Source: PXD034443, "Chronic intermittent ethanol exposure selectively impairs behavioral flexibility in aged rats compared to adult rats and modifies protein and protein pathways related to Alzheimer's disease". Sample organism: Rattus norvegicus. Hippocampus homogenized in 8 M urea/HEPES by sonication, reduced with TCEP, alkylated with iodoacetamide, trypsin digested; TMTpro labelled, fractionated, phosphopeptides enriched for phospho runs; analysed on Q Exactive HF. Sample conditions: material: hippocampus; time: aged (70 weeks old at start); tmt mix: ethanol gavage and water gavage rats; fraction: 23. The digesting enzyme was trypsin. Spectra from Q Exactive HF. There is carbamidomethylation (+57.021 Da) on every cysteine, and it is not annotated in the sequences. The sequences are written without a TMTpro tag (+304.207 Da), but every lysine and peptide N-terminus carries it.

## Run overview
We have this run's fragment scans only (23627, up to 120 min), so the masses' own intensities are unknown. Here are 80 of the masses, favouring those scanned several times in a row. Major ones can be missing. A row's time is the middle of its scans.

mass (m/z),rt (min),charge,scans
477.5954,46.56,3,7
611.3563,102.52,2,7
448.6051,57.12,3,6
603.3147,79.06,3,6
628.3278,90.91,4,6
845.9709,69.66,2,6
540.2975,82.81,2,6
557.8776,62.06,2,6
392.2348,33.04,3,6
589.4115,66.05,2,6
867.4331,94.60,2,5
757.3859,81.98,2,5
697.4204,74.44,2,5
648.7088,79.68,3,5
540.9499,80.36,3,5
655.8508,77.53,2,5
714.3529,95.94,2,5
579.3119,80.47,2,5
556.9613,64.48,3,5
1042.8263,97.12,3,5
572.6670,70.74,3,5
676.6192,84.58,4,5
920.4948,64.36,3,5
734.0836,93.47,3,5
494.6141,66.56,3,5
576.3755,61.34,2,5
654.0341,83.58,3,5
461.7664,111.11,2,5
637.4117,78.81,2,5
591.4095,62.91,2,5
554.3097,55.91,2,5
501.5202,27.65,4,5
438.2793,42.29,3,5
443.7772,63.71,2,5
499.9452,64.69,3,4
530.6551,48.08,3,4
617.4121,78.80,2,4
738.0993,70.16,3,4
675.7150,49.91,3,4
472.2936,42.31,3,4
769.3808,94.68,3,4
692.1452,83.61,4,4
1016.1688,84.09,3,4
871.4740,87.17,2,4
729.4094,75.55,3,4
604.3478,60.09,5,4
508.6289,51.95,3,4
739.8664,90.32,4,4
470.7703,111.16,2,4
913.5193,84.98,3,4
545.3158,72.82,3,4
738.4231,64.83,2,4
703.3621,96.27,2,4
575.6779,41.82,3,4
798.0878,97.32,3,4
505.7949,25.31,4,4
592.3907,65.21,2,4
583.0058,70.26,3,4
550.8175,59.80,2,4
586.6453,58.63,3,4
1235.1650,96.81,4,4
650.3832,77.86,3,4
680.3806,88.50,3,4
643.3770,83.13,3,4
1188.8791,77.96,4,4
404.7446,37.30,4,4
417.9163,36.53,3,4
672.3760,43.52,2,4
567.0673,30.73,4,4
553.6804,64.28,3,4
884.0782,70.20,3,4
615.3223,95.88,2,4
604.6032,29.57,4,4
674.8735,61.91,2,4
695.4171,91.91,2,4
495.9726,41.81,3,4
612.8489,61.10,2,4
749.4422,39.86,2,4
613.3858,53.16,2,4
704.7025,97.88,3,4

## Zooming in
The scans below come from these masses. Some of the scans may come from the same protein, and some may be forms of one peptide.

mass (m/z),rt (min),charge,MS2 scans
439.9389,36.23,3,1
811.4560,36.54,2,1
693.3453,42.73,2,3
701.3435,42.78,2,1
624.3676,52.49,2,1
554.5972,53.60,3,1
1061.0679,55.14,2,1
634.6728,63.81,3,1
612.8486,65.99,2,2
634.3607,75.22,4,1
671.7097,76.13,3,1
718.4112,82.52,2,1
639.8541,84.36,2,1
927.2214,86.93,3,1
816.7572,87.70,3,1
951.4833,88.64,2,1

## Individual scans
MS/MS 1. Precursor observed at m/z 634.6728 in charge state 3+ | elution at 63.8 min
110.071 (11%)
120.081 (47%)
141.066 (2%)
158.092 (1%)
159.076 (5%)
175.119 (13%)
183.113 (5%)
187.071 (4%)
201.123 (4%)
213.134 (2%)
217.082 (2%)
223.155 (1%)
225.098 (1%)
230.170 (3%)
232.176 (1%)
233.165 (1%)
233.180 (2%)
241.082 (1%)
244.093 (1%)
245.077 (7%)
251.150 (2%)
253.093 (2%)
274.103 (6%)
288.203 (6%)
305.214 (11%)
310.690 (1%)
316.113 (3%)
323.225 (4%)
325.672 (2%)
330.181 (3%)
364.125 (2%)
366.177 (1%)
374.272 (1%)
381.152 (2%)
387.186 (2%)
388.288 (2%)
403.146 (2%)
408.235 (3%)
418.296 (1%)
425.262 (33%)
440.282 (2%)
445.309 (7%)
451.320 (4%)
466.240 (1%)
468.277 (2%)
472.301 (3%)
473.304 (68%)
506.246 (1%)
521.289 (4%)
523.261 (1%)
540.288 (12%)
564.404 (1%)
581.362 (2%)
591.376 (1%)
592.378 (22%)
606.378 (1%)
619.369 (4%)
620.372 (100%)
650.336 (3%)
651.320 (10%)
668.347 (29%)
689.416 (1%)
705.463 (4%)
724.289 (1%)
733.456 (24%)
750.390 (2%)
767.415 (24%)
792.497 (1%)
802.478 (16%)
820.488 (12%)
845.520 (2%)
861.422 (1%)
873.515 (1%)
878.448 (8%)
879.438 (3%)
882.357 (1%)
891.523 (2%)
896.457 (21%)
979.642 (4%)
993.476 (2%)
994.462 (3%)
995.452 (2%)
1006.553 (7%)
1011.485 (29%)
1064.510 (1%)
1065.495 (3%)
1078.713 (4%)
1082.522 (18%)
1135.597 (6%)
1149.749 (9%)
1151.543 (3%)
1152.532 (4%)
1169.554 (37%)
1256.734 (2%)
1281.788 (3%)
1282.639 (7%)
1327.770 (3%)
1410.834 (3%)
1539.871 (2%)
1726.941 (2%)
Peak labels:
| m/z | ion |
|---|---|
| 110.071 | imm H |
| 120.081 | imm F |
| 141.066 | int(SA-H2O) |
| 158.092 | y1-NH3 |
| 159.076 | int(SA) |
| 175.119 | y1 |
| 183.113 | int(LS-H2O) |
| 187.071 | int(AD) |
| 201.123 | int(LS) |
| 213.134 | y3 2+ |
| 217.082 | int(DE-CO) |
| 223.155 | int(HL-CO) |
| 225.098 | int(DH-CO) |
| 244.093 | int(QD) |
| 245.077 | int(DE) |
| 251.150 | int(HL) |
| 253.093 | int(DH) |
| 274.103 | int(SAD) |
| 288.203 | y2 |
| 305.214 | intact tag |
| 316.113 | int(ADE) |
| 325.672 | y5-H2O 2+ |
| 366.177 | int(DHL) |
| 374.272 | a1 |
| 381.152 | int(QDH) |
| 387.186 | int(LSAD) |
| 403.146 | int(SADE) |
| 408.235 | y3-NH3 |
| 425.262 | y3 |
| 445.309 | a2 |
| 473.304 | b2 |
| 506.246 | y8 2+ |
| 523.261 | y4-NH3 |
| 540.288 | y4 |
| 592.378 | a3 |
| 620.372 | b3 |
| 650.336 | y5-H2O |
| 651.320 | y5-NH3 |
| 668.347 | y5 |
| 705.463 | a4 |
| 733.456 | b4 |
| 750.390 | y6-NH3 |
| 767.415 | y6 |
| 792.497 | a5 |
| 802.478 | b5-H2O |
| 820.488 | b5 |
| 873.515 | b6-H2O |
| 878.448 | y7-H2O |
| 879.438 | y7-NH3 |
| 891.523 | b6 |
| 896.457 | y7 |
| 993.476 | y8-H2O |
| 994.462 | y8-NH3 |
| 1006.553 | b7 |
| 1011.485 | y8 |
| 1064.510 | y9-H2O |
| 1065.495 | y9-NH3 |
| 1082.522 | y9 |
| 1135.597 | b8 |
| 1151.543 | y10-H2O |
| 1152.532 | y10-NH3 |
| 1169.554 | y10 |
| 1282.639 | y11 |
Match: PAFLSADEVQDHLR
P(correct): 99%
Other contenders: none in contention
Source protein: Ketimine reductase mu-crystallin (Crym, Q9QYU4)

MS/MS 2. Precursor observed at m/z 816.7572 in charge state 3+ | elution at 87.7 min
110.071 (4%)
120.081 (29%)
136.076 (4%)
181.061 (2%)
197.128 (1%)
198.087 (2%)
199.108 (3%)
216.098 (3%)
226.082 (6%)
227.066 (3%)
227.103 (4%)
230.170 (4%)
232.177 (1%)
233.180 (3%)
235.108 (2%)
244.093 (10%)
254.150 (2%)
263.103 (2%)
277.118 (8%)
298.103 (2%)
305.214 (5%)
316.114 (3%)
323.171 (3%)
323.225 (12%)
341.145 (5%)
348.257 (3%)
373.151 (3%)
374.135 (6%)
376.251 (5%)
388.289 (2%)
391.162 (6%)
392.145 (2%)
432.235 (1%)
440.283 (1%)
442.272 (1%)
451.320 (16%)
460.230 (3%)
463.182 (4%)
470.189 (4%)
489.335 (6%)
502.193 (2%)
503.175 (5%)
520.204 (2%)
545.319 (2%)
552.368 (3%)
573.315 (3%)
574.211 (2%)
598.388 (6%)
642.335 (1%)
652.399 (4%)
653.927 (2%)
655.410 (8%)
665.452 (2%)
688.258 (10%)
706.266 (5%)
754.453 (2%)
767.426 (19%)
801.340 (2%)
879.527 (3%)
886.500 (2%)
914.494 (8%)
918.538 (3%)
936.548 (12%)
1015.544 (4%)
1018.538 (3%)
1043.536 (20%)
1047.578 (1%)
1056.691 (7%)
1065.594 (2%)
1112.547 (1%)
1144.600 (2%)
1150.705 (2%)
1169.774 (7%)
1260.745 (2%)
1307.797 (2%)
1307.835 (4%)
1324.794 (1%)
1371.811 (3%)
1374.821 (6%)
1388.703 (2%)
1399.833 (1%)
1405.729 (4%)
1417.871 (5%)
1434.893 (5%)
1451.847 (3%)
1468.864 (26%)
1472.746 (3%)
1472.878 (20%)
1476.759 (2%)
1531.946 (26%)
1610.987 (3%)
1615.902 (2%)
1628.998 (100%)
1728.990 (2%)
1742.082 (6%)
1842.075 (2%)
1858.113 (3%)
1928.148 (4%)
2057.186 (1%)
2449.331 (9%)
Peak labels:
| m/z | ion |
|---|---|
| 120.081 | imm F |
| 136.076 | imm Y |
| 298.103 | int(EGE(-18.01)) |
| 305.214 | intact tag |
| 341.145 | int(PEN) |
| 348.257 | a1 |
| 374.135 | int(DFE-H2O) |
| 376.251 | b1 |
| 392.145 | int(DFE) |
| 451.320 | y1 |
| 470.189 | int(EPEN) |
| 489.335 | b2 |
| 598.388 | y2 |
| 652.399 | b3 |
| 655.410 | y3 |
| 767.426 | b4 |
| 879.527 | y5 |
| 886.500 | a5 |
| 914.494 | b5 |
| 918.538 | y6-H2O |
| 936.548 | y6 |
| 1015.544 | a6 |
| 1043.536 | b6 |
| 1047.578 | y7-H2O |
| 1065.594 | y7 |
| 1388.703 | y10-NH3 |
| 1405.729 | y10 |
Match: ALYDFEPENEGE(-18.01)LGFK
P(correct): 85%
Other contenders: none in contention
Source protein: Endophilin-A1 (Sh3gl2, O35179)

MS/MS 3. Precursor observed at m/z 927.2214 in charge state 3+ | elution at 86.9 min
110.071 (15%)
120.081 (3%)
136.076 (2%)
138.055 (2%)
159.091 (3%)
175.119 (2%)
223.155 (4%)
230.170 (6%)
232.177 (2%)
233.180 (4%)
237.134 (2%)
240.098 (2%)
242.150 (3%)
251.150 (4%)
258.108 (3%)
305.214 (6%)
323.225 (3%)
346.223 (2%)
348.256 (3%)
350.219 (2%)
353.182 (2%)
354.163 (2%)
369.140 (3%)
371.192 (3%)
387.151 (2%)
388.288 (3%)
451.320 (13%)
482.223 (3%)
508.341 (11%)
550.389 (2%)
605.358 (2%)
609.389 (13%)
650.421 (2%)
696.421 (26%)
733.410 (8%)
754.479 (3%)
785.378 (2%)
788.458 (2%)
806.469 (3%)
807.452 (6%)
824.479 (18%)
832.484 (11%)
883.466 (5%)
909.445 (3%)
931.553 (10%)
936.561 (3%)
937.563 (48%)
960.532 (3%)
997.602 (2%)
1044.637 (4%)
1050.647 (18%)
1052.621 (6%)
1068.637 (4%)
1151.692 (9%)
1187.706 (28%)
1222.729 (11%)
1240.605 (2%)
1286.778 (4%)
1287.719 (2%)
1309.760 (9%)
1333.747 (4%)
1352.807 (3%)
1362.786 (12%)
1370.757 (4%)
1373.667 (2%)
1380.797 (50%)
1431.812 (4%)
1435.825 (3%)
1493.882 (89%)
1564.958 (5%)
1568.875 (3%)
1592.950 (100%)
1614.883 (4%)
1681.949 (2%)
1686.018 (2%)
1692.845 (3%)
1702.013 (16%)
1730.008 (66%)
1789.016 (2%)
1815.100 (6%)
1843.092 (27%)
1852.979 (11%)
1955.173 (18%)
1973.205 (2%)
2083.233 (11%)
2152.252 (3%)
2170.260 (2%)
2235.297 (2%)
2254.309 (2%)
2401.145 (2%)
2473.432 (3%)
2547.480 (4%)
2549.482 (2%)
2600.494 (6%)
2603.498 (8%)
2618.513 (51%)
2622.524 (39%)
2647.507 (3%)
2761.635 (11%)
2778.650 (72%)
Peak labels:
| m/z | ion |
|---|---|
| 110.071 | imm H |
| 223.155 | int(HI-CO) |
| 237.134 | int(VH) |
| 242.150 | int(LQ) |
| 251.150 | int(HI) |
| 305.214 | intact tag |
| 350.219 | int(LVH) |
| 451.320 | y1 |
| 508.341 | y2 |
| 609.389 | y3 |
| 696.421 | y4 |
| 788.458 | b10-NH3 2+ |
| 806.469 | y5-H2O |
| 807.452 | y5-NH3 |
| 824.479 | y5 |
| 937.563 | y6 |
| 1050.647 | y7 |
| 1052.621 | b4 |
| 1151.692 | b5 |
| 1187.706 | y8 |
| 1222.729 | b6 |
| 1286.778 | y9 |
| 1309.760 | b7 |
| 1352.807 | a8 |
| 1362.786 | b8-H2O |
| 1380.797 | b8 |
| 1493.882 | b9 |
| 1564.958 | a10 |
| 1592.950 | b10 |
| 1702.013 | a11 |
| 1730.008 | b11 |
| 1815.100 | a12 |
| 1843.092 | b12 |
| 2254.309 | b16-H2O |
Match: GKEEVASALVHILQSTGK
P(correct): 99%
Other contenders: none in contention
Source protein: Ras/Rap GTPase-activating protein SynGAP (Syngap1, Q9QUH6)

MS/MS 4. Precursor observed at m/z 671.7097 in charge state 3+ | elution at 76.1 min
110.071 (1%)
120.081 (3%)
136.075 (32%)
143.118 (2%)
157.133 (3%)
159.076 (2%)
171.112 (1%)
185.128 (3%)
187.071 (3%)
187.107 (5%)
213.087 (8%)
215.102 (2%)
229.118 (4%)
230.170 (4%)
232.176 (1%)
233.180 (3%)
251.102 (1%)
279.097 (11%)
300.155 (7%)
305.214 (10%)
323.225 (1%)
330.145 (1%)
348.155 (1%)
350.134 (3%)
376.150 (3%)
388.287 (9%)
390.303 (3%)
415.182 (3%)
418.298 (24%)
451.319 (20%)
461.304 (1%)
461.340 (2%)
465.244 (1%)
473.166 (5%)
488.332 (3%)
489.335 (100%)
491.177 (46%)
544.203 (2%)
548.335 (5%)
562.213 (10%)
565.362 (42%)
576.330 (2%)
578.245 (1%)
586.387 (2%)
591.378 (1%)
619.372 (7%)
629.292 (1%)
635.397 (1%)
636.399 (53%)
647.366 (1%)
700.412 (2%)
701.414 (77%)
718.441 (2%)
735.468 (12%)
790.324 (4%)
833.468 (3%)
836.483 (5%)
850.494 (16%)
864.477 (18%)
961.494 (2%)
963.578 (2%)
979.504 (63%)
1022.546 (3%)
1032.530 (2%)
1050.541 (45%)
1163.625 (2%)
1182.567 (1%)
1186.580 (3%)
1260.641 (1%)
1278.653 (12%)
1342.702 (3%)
Peak labels:
| m/z | ion |
|---|---|
| 136.075 | imm Y |
| 143.118 | int(VA-CO) |
| 157.133 | int(AL-CO) |
| 159.076 | int(DA-CO) |
| 171.112 | int(VA) |
| 185.128 | int(AL) |
| 187.071 | int(DA) |
| 187.107 | int(DV-CO) |
| 213.087 | int(PD) |
| 215.102 | int(DV) |
| 229.118 | int(LD) |
| 251.102 | int(DY-CO) |
| 279.097 | int(DY) |
| 300.155 | int(DAL) |
| 305.214 | intact tag |
| 350.134 | int(YDA) |
| 376.150 | int(PDY) |
| 390.303 | a1 |
| 415.182 | int(DALD) |
| 418.298 | b1 |
| 451.319 | y1 |
| 461.340 | a2 |
| 489.335 | b2 |
| 491.177 | int(PDYD) |
| 548.335 | y2-NH3 |
| 562.213 | int(PDYDA) |
| 565.362 | y2 |
| 586.387 | b3 |
| 619.372 | y3-NH3 |
| 636.399 | y3 |
| 701.414 | b4 |
| 718.441 | y4-NH3 |
| 735.468 | y4 |
| 833.468 | y5-NH3 |
| 836.483 | a5 |
| 850.494 | y5 |
| 864.477 | b5 |
| 961.494 | b6-H2O |
| 963.578 | y6 |
| 979.504 | b6 |
| 1022.546 | a7 |
| 1032.530 | b7-H2O |
| 1050.541 | b7 |
| 1163.625 | b8 |
| 1260.641 | b9-H2O |
| 1278.653 | b9 |
Match: LAPDYDALDVANK
P(correct): 99%
Other contenders: none in contention
Source protein: Large ribosomal subunit protein uL23 (Rpl23a, P62752)

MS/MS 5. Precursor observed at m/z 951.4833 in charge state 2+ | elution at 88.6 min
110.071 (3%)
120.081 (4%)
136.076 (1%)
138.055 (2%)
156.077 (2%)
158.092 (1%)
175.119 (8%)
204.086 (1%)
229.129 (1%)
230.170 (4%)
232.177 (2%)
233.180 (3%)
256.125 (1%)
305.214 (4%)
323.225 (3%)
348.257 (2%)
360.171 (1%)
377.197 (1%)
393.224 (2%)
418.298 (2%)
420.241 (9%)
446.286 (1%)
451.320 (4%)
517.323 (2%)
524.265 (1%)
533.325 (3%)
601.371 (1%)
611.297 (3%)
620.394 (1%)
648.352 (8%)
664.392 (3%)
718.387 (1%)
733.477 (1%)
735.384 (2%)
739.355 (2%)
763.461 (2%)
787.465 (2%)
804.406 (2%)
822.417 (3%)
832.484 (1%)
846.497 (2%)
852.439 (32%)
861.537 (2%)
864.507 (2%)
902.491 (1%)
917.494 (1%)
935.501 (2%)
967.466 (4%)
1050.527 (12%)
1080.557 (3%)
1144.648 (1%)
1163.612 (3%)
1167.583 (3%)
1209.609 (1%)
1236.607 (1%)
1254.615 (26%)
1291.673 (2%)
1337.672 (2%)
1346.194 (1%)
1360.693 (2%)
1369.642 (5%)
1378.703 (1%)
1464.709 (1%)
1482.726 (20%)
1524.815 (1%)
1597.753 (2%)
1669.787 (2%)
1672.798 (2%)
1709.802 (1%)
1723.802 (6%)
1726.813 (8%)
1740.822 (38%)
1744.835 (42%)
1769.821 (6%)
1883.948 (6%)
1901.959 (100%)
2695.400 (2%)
Peak labels:
| m/z | ion |
|---|---|
| 120.081 | imm F |
| 158.092 | y1-NH3 |
| 175.119 | y1 |
| 229.129 | y2-NH3 |
| 305.214 | intact tag |
| 360.171 | y3-NH3 |
| 377.197 | y3 |
| 420.241 | b1 |
| 524.265 | y4 |
| 533.325 | b2 |
| 611.297 | y5 |
| 648.352 | b3 |
| 735.384 | b4 |
| 739.355 | y6 |
| 804.406 | b5-H2O |
| 822.417 | b5 |
| 852.439 | y7 |
| 917.494 | b6-H2O |
| 935.501 | b6 |
| 967.466 | y8 |
| 1050.527 | b7 |
| 1080.557 | y9 |
| 1163.612 | b8 |
| 1167.583 | y10 |
| 1236.607 | y11-H2O |
| 1254.615 | y11 |
| 1291.673 | b9 |
| 1360.693 | b10-H2O |
| 1369.642 | y12 |
| 1378.703 | b10 |
| 1464.709 | y13-H2O |
| 1482.726 | y13 |
| 1901.959 | precursor |
Match: DLN(+0.98)SSIDLQSFMAR
P(correct): 99%
Other contenders: none in contention
Source protein: Ras/Rap GTPase-activating protein SynGAP (Syngap1, Q9QUH6)

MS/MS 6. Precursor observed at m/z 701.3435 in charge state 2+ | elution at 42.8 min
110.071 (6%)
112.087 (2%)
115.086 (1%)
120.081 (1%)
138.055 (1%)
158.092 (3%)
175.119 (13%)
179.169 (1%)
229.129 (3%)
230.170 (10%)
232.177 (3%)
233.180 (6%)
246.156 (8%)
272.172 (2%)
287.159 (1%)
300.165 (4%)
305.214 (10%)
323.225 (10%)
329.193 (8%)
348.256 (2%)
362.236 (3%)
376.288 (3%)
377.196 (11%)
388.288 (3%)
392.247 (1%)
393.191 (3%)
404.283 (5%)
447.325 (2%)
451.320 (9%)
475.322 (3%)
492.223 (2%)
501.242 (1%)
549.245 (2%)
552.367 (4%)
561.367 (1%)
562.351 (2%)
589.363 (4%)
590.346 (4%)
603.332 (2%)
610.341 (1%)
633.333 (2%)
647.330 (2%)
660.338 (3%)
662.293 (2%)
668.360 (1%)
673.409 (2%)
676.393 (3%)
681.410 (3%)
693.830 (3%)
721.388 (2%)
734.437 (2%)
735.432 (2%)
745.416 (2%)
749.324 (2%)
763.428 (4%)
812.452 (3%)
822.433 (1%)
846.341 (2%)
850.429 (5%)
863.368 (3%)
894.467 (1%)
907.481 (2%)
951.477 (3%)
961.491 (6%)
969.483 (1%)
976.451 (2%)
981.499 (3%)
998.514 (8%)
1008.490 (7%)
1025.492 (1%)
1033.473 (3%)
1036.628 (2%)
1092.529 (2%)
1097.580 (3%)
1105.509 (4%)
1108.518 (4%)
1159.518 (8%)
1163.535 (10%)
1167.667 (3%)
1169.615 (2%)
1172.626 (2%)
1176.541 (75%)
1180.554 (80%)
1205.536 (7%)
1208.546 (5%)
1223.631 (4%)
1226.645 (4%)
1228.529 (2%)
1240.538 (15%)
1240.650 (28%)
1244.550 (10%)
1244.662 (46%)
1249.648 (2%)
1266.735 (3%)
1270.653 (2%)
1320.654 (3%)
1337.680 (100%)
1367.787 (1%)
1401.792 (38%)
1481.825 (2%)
Peak labels:
| m/z | ion |
|---|---|
| 112.087 | imm R-NH3 |
| 158.092 | y1-NH3 |
| 175.119 | y1 |
| 229.129 | y2-NH3 |
| 246.156 | y2 |
| 305.214 | intact tag |
| 362.236 | b1 |
| 377.196 | y3 |
| 447.325 | a2 |
| 475.322 | b2 |
| 492.223 | y4 |
| 561.367 | a3 |
| 589.363 | b3 |
| 662.293 | y6-CH4SO |
| 676.393 | b4 |
| 735.432 | a5 |
| 745.416 | b5-H2O |
| 749.324 | y7-CH4SO |
| 763.428 | b5 |
| 863.368 | y8-CH4SO |
| 961.491 | b7-CH4SO |
| 976.451 | y9-CH4SO |
| 1025.492 | b7 |
| 1092.529 | b8-CH4SO |
Match: GLNSSM(+15.99)DMAR
P(correct): 90%
Other contenders: none in contention
Source protein: Ras/Rap GTPase-activating protein SynGAP (Syngap1, Q9QUH6)

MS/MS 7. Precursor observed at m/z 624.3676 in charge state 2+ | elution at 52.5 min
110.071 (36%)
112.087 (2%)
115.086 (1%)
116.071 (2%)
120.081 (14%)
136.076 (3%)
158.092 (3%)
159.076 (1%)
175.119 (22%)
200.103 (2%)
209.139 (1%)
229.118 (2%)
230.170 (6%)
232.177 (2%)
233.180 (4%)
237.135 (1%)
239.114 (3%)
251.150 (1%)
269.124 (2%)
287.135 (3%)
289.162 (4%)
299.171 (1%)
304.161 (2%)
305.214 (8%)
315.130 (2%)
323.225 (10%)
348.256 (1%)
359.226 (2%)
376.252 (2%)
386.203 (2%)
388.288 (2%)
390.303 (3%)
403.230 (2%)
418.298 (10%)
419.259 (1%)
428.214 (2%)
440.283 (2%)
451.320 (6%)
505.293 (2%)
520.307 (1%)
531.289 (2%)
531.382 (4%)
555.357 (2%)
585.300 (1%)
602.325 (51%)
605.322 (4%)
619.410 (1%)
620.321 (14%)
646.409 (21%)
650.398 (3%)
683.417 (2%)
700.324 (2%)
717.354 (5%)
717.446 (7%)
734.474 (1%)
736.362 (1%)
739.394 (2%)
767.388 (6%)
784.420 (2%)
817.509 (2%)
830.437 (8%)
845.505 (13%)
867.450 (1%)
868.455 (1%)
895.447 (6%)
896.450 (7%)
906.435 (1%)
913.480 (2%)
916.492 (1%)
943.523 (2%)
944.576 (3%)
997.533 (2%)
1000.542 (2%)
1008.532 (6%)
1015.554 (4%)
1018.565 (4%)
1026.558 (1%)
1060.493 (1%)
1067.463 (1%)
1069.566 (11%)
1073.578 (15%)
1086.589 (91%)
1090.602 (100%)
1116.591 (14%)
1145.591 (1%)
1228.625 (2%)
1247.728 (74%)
Peak labels:
| m/z | ion |
|---|---|
| 112.087 | imm R-NH3 |
| 158.092 | y1-NH3 |
| 175.119 | y1 |
| 287.135 | y2-NH3 |
| 299.171 | int(AQV) |
| 304.161 | y2 |
| 305.214 | intact tag |
| 315.130 | int(DAQ) |
| 386.203 | y3-NH3 |
| 390.303 | a1 |
| 403.230 | y3 |
| 418.298 | b1 |
| 428.214 | int(LDAQ) |
| 531.289 | y4 |
| 531.382 | b2 |
| 585.300 | y5-NH3 |
| 602.325 | y5 |
| 646.409 | b3 |
| 700.324 | y6-NH3 |
| 717.354 | y6 |
| 717.446 | b4 |
| 817.509 | a5 |
| 830.437 | y7 |
| 845.505 | b5 |
| 944.576 | b6 |
| 1247.728 | precursor |
Match: LLDAQVER
P(correct): 99%
Other contenders: none in contention
Source protein: a variant or close relative of Ras/Rap GTPase-activating protein SynGAP (Syngap1, Q9QUH6)

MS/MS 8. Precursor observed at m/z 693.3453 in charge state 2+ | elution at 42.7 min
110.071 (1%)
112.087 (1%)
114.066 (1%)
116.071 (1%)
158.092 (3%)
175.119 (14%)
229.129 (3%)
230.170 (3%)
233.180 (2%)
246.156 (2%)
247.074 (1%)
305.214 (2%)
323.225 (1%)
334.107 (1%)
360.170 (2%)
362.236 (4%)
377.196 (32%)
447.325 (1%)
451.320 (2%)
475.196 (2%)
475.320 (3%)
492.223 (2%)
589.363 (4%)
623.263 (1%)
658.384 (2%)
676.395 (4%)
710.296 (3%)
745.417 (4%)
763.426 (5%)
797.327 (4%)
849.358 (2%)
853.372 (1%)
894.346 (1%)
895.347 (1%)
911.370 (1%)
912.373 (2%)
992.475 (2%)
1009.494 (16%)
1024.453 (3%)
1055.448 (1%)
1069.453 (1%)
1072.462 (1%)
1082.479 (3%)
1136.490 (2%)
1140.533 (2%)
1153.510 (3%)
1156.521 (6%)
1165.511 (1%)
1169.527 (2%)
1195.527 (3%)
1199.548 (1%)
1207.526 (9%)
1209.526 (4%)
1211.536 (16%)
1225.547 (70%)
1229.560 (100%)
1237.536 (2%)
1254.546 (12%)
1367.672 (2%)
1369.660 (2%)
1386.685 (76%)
Relative to scan 6, this peptide measures about 16.00 Da lighter. Recurring here: scan 6's b2, b3, b4, b5, y1, y2, y3 and y4. Shifted by that mass: that scan's b7 to 1009.494.
Peak labels:
| m/z | ion |
|---|---|
| 112.087 | imm R-NH3 |
| 158.092 | y1-NH3 |
| 175.119 | y1 |
| 229.129 | y2-NH3 |
| 246.156 | y2 |
| 305.214 | intact tag |
| 334.107 | int(SMD) |
| 360.170 | y3-NH3 |
| 362.236 | b1 |
| 377.196 | y3 |
| 447.325 | a2 |
| 475.196 | y4-NH3 |
| 475.320 | b2 |
| 492.223 | y4 |
| 589.363 | b3 |
| 623.263 | y5 |
| 658.384 | b4-H2O |
| 676.395 | b4 |
| 710.296 | y6 |
| 745.417 | b5-H2O |
| 763.426 | b5 |
| 797.327 | y7 |
| 894.346 | y8-NH3 |
| 911.370 | y8 |
| 992.475 | b7-NH3 |
| 1009.494 | b7 |
| 1024.453 | y9 |
| 1140.533 | b8 |
Match: GLNSSMDMAR
P(correct): 99%
Other contenders: none in contention
Source protein: Ras/Rap GTPase-activating protein SynGAP (Syngap1, Q9QUH6)

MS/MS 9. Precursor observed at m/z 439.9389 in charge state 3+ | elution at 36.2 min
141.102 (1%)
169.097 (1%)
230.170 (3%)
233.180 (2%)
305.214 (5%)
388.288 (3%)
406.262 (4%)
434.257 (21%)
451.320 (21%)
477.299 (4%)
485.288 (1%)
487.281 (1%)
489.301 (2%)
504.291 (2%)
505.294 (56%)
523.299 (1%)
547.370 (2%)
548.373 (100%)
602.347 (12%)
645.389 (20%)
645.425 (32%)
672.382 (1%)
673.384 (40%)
Peak labels:
| m/z | ion |
|---|---|
| 141.102 | int(AP-CO) |
| 169.097 | int(AP) |
| 305.214 | intact tag |
| 406.262 | a1 |
| 434.257 | b1 |
| 451.320 | y1 |
| 477.299 | a2 |
| 487.281 | b2-H2O |
| 505.294 | b2 |
| 548.373 | y2 |
| 602.347 | b3 |
| 645.389 | a4 |
| 645.425 | y3 |
| 673.384 | b4 |
Match: EAPAPPK
P(correct): 98%
Other contenders: none in contention
Source protein: Large ribosomal subunit protein uL23 (Rpl23a, P62752)

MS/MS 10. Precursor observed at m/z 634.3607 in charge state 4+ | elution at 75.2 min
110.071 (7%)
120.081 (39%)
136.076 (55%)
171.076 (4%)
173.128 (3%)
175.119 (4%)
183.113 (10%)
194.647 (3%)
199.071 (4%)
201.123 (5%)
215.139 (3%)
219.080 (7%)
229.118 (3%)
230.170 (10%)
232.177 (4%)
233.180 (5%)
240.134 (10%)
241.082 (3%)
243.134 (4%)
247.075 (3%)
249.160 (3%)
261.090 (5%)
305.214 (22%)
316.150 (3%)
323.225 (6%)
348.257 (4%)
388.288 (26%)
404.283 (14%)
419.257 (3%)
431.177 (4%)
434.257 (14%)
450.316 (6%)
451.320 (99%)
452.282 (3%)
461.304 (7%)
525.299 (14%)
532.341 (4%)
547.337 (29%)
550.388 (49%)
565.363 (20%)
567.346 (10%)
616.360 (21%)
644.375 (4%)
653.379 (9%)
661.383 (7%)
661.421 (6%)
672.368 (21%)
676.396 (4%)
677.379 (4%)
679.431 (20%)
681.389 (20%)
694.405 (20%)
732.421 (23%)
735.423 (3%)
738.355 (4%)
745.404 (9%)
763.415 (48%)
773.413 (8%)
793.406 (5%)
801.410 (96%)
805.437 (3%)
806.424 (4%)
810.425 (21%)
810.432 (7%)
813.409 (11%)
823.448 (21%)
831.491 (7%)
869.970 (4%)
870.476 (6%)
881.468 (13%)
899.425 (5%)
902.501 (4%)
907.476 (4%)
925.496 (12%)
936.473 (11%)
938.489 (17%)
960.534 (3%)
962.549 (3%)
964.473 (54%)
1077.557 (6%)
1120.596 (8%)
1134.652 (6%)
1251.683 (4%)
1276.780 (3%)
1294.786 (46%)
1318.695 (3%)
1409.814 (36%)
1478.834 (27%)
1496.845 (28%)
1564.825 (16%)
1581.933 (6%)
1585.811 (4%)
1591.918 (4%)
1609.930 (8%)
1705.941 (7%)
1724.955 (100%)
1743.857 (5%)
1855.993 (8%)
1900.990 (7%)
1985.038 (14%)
Peak labels:
| m/z | ion |
|---|---|
| 173.128 | int(LS-CO) |
| 183.113 | int(LS-H2O) |
| 201.123 | int(LS) |
| 219.080 | int(DM-CO) |
| 229.118 | int(EV) |
| 247.075 | int(DM) |
| 261.090 | int(ME) |
| 305.214 | intact tag |
| 316.150 | int(SEV) |
| 431.177 | int(DSLD) |
| 434.257 | b1 |
| 451.320 | y1 |
| 547.337 | b2 |
| 550.388 | y2 |
| 616.360 | b3-H2O |
| 661.421 | y3-H2O |
| 679.431 | y3 |
| 735.423 | a4 |
| 745.404 | b4-H2O |
| 763.415 | b4 |
| 925.496 | y5 |
| 1276.780 | b6-H2O |
| 1294.786 | b6 |
| 1409.814 | b7 |
| 1478.834 | b8-H2O |
| 1496.845 | b8 |
| 1581.933 | a9 |
| 1591.918 | b9-H2O |
| 1609.930 | b9 |
| 1724.955 | b10 |
| 1855.993 | b11 |
| 1985.038 | b12 |
Match: ELSEVKDSLDMEVK
P(correct): 99%
Other contenders: none in contention
Source protein: Endophilin-A1 (Sh3gl2, O35179)

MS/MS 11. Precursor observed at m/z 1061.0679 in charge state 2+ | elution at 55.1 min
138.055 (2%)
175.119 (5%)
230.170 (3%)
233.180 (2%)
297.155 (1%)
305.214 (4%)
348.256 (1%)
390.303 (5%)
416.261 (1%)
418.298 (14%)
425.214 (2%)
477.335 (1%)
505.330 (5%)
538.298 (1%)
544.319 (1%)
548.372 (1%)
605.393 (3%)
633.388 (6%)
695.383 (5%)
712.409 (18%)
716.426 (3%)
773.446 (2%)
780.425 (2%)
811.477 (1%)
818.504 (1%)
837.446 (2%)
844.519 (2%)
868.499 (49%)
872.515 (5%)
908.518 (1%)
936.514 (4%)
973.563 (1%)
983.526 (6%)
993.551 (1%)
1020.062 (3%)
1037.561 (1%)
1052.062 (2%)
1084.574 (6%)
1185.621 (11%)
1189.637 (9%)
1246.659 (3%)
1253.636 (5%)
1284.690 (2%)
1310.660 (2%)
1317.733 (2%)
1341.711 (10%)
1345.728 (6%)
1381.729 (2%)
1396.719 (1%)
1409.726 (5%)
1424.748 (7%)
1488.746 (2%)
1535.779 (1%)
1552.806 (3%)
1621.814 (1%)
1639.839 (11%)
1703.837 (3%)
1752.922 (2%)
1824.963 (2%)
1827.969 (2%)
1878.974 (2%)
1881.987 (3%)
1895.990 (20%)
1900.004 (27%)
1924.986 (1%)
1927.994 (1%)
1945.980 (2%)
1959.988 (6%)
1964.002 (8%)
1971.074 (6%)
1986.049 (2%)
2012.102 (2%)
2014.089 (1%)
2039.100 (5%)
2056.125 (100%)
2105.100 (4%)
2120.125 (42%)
Peak labels:
| m/z | ion |
|---|---|
| 175.119 | y1 |
| 297.155 | int(PAQ) |
| 305.214 | intact tag |
| 390.303 | a1 |
| 416.261 | y3 |
| 418.298 | b1 |
| 425.214 | int(PAQQ) |
| 477.335 | a2 |
| 505.330 | b2 |
| 538.298 | int(PAQQL) |
| 544.319 | y4 |
| 605.393 | a3 |
| 633.388 | b3 |
| 695.383 | y6-NH3 |
| 712.409 | y6 |
| 716.426 | b4-CH4SO |
| 773.446 | b5-CH4SO |
| 780.425 | b4 |
| 811.477 | y7 |
| 837.446 | b5 |
| 868.499 | y8 |
| 872.515 | b6-CH4SO |
| 908.518 | a6 |
| 936.514 | b6 |
| 973.563 | b7-CH4SO |
| 983.526 | y9 |
| 1037.561 | b7 |
| 1052.062 | precursor-H2O 2+ |
| 1084.574 | y10 |
| 1185.621 | y11 |
| 1189.637 | b9-CH4SO |
| 1246.659 | b10-CH4SO |
| 1253.636 | b9 |
| 1284.690 | y12 |
| 1310.660 | b10 |
| 1341.711 | y13 |
| 1345.728 | b11-CH4SO |
| 1381.729 | a11 |
| 1409.726 | b11 |
| 1424.748 | y14-CH4SO |
| 1488.746 | y14 |
| 1552.806 | y15-CH4SO |
| 1639.839 | y16-CH4SO |
| 1703.837 | y16 |
Match: LSQM(+15.99)GVTTDGVPAQQLR
P(correct): 99%
Other contenders: none in contention
Source protein: Ras/Rap GTPase-activating protein SynGAP (Syngap1, Q9QUH6)

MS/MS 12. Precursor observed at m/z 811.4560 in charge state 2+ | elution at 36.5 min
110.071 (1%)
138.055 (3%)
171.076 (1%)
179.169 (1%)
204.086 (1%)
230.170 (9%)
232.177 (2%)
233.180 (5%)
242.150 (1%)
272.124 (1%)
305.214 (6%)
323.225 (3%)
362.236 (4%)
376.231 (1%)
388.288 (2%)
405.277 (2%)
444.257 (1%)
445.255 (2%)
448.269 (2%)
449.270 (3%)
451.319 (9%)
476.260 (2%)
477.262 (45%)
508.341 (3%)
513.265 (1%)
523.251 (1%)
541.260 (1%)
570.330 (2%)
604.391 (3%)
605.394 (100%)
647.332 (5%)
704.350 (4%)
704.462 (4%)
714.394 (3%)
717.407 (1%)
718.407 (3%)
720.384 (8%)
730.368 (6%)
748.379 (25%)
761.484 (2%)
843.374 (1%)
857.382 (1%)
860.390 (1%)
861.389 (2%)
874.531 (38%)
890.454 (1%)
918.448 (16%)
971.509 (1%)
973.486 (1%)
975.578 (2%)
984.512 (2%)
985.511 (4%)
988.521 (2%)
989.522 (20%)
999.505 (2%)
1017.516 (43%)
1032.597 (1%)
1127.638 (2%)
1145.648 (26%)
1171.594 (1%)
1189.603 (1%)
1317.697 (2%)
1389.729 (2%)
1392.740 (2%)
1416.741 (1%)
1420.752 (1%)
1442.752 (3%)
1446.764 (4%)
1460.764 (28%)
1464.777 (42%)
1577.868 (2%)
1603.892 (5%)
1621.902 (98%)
Peak labels:
| m/z | ion |
|---|---|
| 305.214 | intact tag |
| 362.236 | b1 |
| 449.270 | a2 |
| 451.319 | y1 |
| 477.262 | b2 |
| 508.341 | y2 |
| 605.394 | y3 |
| 989.522 | a8 |
| 999.505 | b8-H2O |
| 1017.516 | b8 |
| 1127.638 | y9-H2O |
| 1145.648 | y9 |
| 1171.594 | b10 |
| 1621.902 | precursor |
Match: GDIGEPGSPGK
P(correct): 50%
Other contenders: none in contention
Source protein: Collagen alpha-1(XXVIII) chain (Col28a1, D3ZN64), if the peptide is right

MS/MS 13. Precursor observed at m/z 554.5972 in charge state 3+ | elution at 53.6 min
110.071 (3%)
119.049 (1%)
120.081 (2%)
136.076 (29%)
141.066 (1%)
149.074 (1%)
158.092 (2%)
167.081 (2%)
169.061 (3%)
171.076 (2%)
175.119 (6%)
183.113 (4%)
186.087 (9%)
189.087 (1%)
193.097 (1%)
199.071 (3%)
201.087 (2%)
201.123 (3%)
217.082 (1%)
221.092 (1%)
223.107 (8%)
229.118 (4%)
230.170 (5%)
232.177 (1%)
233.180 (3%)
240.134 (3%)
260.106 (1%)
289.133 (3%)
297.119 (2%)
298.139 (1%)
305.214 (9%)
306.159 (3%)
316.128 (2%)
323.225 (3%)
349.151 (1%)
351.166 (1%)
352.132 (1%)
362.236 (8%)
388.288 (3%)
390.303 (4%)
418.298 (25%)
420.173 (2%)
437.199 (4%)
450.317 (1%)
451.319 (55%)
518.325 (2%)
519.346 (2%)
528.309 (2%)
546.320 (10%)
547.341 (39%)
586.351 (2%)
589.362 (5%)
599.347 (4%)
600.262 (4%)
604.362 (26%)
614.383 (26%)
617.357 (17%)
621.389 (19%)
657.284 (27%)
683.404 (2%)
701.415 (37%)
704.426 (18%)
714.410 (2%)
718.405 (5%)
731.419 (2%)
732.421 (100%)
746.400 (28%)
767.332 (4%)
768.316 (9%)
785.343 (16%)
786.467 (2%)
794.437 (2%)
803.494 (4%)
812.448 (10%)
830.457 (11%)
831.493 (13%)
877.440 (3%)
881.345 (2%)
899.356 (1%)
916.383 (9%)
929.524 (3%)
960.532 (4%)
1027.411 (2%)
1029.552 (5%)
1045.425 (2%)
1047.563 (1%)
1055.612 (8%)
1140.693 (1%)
Peak labels:
| m/z | ion |
|---|---|
| 136.076 | imm Y |
| 158.092 | y1-NH3 |
| 175.119 | y1 |
| 289.133 | y2-NH3 |
| 305.214 | intact tag |
| 306.159 | y2 |
| 349.151 | int(QGY) |
| 352.132 | int(GYM) |
| 362.236 | b1 |
| 420.173 | y3-NH3 |
| 437.199 | y3 |
| 518.325 | a3 |
| 528.309 | b3-H2O |
| 546.320 | b3 |
| 589.362 | a4 |
| 599.347 | b4-H2O |
| 600.262 | y4 |
| 617.357 | b4 |
| 657.284 | y5 |
| 718.405 | a5 |
| 746.400 | b5 |
| 768.316 | y6-NH3 |
| 785.343 | y6 |
| 877.440 | b6 |
| 899.356 | y7-NH3 |
| 916.383 | y7 |
| 1027.411 | y8-H2O |
| 1045.425 | y8 |
Match: GPSAEMQGYMMR
P(correct): 99%
Other contenders: none in contention
Source protein: Ras/Rap GTPase-activating protein SynGAP (Syngap1, Q9QUH6)
Likely co-fragmented peptide: LEGQVESYK (3+, m/z 554.32): y1 451.319, b2 547.341, b3 604.362, y2 614.383, y3 701.415, b4 732.421, y4 830.457, b5 831.493, y5 929.524, b6 960.532, b7 1047.563

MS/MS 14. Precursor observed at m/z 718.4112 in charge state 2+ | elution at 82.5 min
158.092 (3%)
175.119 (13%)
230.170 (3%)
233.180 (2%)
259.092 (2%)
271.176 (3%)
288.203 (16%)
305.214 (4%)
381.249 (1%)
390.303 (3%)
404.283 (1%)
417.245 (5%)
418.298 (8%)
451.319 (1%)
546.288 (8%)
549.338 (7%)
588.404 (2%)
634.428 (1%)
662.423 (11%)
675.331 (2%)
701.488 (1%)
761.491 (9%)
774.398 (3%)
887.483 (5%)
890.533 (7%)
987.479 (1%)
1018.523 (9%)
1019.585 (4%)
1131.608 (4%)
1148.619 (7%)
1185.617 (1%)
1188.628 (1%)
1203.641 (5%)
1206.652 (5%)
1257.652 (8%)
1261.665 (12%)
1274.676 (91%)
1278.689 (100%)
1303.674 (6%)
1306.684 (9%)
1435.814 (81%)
Peak labels:
| m/z | ion |
|---|---|
| 158.092 | y1-NH3 |
| 175.119 | y1 |
| 271.176 | y2-NH3 |
| 288.203 | y2 |
| 305.214 | intact tag |
| 390.303 | a1 |
| 417.245 | y3 |
| 418.298 | b1 |
| 546.288 | y4 |
| 549.338 | b2 |
| 634.428 | a3 |
| 662.423 | b3 |
| 675.331 | y5 |
| 761.491 | b4 |
| 774.398 | y6 |
| 887.483 | y7 |
| 890.533 | b5 |
| 1018.523 | y8 |
| 1148.619 | b7 |
| 1435.814 | precursor |
Match: LMLVEEELR
P(correct): 99%
Other contenders: none in contention
Source protein: Ras/Rap GTPase-activating protein SynGAP (Syngap1, Q9QUH6)

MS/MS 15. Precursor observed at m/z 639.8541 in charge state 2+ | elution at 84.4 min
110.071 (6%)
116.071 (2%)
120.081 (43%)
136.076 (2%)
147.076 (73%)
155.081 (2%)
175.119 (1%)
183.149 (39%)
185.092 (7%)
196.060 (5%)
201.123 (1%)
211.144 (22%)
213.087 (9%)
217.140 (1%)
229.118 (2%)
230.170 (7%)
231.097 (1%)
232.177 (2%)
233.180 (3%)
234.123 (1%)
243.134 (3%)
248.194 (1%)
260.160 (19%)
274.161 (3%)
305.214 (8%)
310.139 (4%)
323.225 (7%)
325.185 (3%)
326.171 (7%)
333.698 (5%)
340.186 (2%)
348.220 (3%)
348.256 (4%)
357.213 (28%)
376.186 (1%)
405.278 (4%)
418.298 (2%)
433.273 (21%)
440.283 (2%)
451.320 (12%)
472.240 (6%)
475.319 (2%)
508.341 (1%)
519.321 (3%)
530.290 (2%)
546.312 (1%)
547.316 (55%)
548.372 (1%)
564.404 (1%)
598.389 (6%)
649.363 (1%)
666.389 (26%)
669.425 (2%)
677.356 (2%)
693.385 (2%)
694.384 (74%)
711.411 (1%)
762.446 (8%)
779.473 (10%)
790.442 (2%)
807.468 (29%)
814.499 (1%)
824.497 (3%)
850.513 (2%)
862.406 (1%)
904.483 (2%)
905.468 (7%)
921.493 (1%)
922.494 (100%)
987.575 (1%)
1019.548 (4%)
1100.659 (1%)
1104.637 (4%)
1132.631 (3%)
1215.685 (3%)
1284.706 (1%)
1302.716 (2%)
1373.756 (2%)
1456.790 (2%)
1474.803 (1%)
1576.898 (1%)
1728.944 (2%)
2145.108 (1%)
Peak labels:
| m/z | ion |
|---|---|
| 120.081 | imm F |
| 147.076 | y1 |
| 183.149 | int(PL-CO) |
| 185.092 | int(DP-CO) |
| 201.123 | int(ID-CO) |
| 211.144 | int(PL) |
| 213.087 | int(DP) |
| 229.118 | int(ID) |
| 243.134 | y2-NH3 |
| 260.160 | y2 |
| 305.214 | intact tag |
| 326.171 | int(IDP) |
| 340.186 | y3-NH3 |
| 357.213 | y3 |
| 376.186 | int(FID) |
| 405.278 | a1 |
| 433.273 | b1 |
| 472.240 | y4 |
| 519.321 | a2 |
| 530.290 | b2-NH3 |
| 547.316 | b2 |
| 666.389 | a3 |
| 677.356 | b3-NH3 |
| 694.384 | b3 |
| 779.473 | a4 |
| 790.442 | b4-NH3 |
| 807.468 | b4 |
| 904.483 | b5-H2O |
| 905.468 | b5-NH3 |
| 922.494 | b5 |
| 1019.548 | b6 |
| 1104.637 | a7 |
| 1132.631 | b7 |
Match: QNFIDPLQ
P(correct): 99%
Other contenders: none in contention
Source protein: Endophilin-A1 (Sh3gl2, O35179) (or a close relative)

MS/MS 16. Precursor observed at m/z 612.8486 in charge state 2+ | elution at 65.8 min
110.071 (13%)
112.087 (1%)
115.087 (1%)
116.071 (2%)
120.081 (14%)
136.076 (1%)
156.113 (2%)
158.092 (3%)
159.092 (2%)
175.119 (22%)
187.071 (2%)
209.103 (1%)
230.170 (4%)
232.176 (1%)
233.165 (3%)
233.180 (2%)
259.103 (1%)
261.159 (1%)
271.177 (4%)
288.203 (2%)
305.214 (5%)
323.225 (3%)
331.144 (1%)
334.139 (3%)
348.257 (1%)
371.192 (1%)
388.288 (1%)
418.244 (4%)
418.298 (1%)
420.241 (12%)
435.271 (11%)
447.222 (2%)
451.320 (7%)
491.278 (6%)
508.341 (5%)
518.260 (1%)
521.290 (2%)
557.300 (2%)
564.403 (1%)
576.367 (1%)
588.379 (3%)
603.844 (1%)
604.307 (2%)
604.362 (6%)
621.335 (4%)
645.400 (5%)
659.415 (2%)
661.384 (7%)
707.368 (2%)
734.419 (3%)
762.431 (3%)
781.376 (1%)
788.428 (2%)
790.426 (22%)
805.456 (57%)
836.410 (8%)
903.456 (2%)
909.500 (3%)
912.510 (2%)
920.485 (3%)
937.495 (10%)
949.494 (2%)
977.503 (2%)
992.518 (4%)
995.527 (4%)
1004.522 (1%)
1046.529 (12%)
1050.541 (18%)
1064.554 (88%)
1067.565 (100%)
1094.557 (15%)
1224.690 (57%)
Peak labels:
| m/z | ion |
|---|---|
| 112.087 | imm R-NH3 |
| 120.081 | imm F |
| 158.092 | y1-NH3 |
| 175.119 | y1 |
| 271.177 | y2-NH3 |
| 288.203 | y2 |
| 305.214 | intact tag |
| 334.139 | int(GEF) |
| 371.192 | int(AIGE) |
| 418.244 | y3-NH3 |
| 420.241 | b1 |
| 435.271 | y3 |
| 447.222 | int(IGEF) |
| 491.278 | b2 |
| 576.367 | a3 |
| 603.844 | precursor-H2O 2+ |
| 604.307 | y5-NH3 |
| 604.362 | b3 |
| 621.335 | y5 |
| 661.384 | b4 |
| 734.419 | y6 |
| 762.431 | a5 |
| 788.428 | y7-NH3 |
| 790.426 | b5 |
| 805.456 | y7 |
| 909.500 | a6 |
| 937.495 | b6 |
| 1224.690 | precursor |
Match: DAIGEFIR
P(correct): 99%
Other contenders: none in contention
Source protein: Ras/Rap GTPase-activating protein SynGAP (Syngap1, Q9QUH6)

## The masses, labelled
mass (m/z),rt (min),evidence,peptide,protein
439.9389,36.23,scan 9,EAPAPPK,Rpl23a
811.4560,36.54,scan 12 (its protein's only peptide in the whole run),GDIGEPGSPGK (uncertain),"Col28a1, if the peptide is right (rests on one peptide)"
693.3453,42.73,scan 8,GLNSSMDMAR,Syngap1
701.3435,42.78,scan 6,GLNSSM(+15.99)DMAR,Syngap1
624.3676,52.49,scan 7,LLDAQVER,a variant or close relative of Syngap1
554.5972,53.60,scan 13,GPSAEMQGYMMR,Syngap1
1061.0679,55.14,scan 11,LSQM(+15.99)GVTTDGVPAQQLR,Syngap1
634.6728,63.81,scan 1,PAFLSADEVQDHLR,Crym
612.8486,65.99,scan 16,DAIGEFIR,Syngap1
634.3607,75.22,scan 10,ELSEVKDSLDMEVK,Sh3gl2
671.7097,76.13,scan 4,LAPDYDALDVANK,Rpl23a
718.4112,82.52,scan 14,LMLVEEELR,Syngap1
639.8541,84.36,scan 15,QNFIDPLQ,Sh3gl2 (or a close relative)
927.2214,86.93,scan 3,GKEEVASALVHILQSTGK,Syngap1
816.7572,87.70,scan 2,ALYDFEPENEGE(-18.01)LGFK,Sh3gl2
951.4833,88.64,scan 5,DLN(+0.98)SSIDLQSFMAR,Syngap1

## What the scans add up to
- Scans 2, 10 and 15: 3 peptides of Endophilin-A1 (Sh3gl2, O35179). These scans cover residues 123-144 and 297-312 of its 352 residues. 1 of the peptides could also come from a close relative.
- Scans 3, 5, 6, 7, 8, 11, 13, 14 and 16: 8 peptides of Ras/Rap GTPase-activating protein SynGAP (Syngap1, Q9QUH6) or of its close relatives.
- Scans 4 and 9: 2 peptides of Large ribosomal subunit protein uL23 (Rpl23a, P62752). These scans cover residues 8-14 and 140-152 of its 156 residues.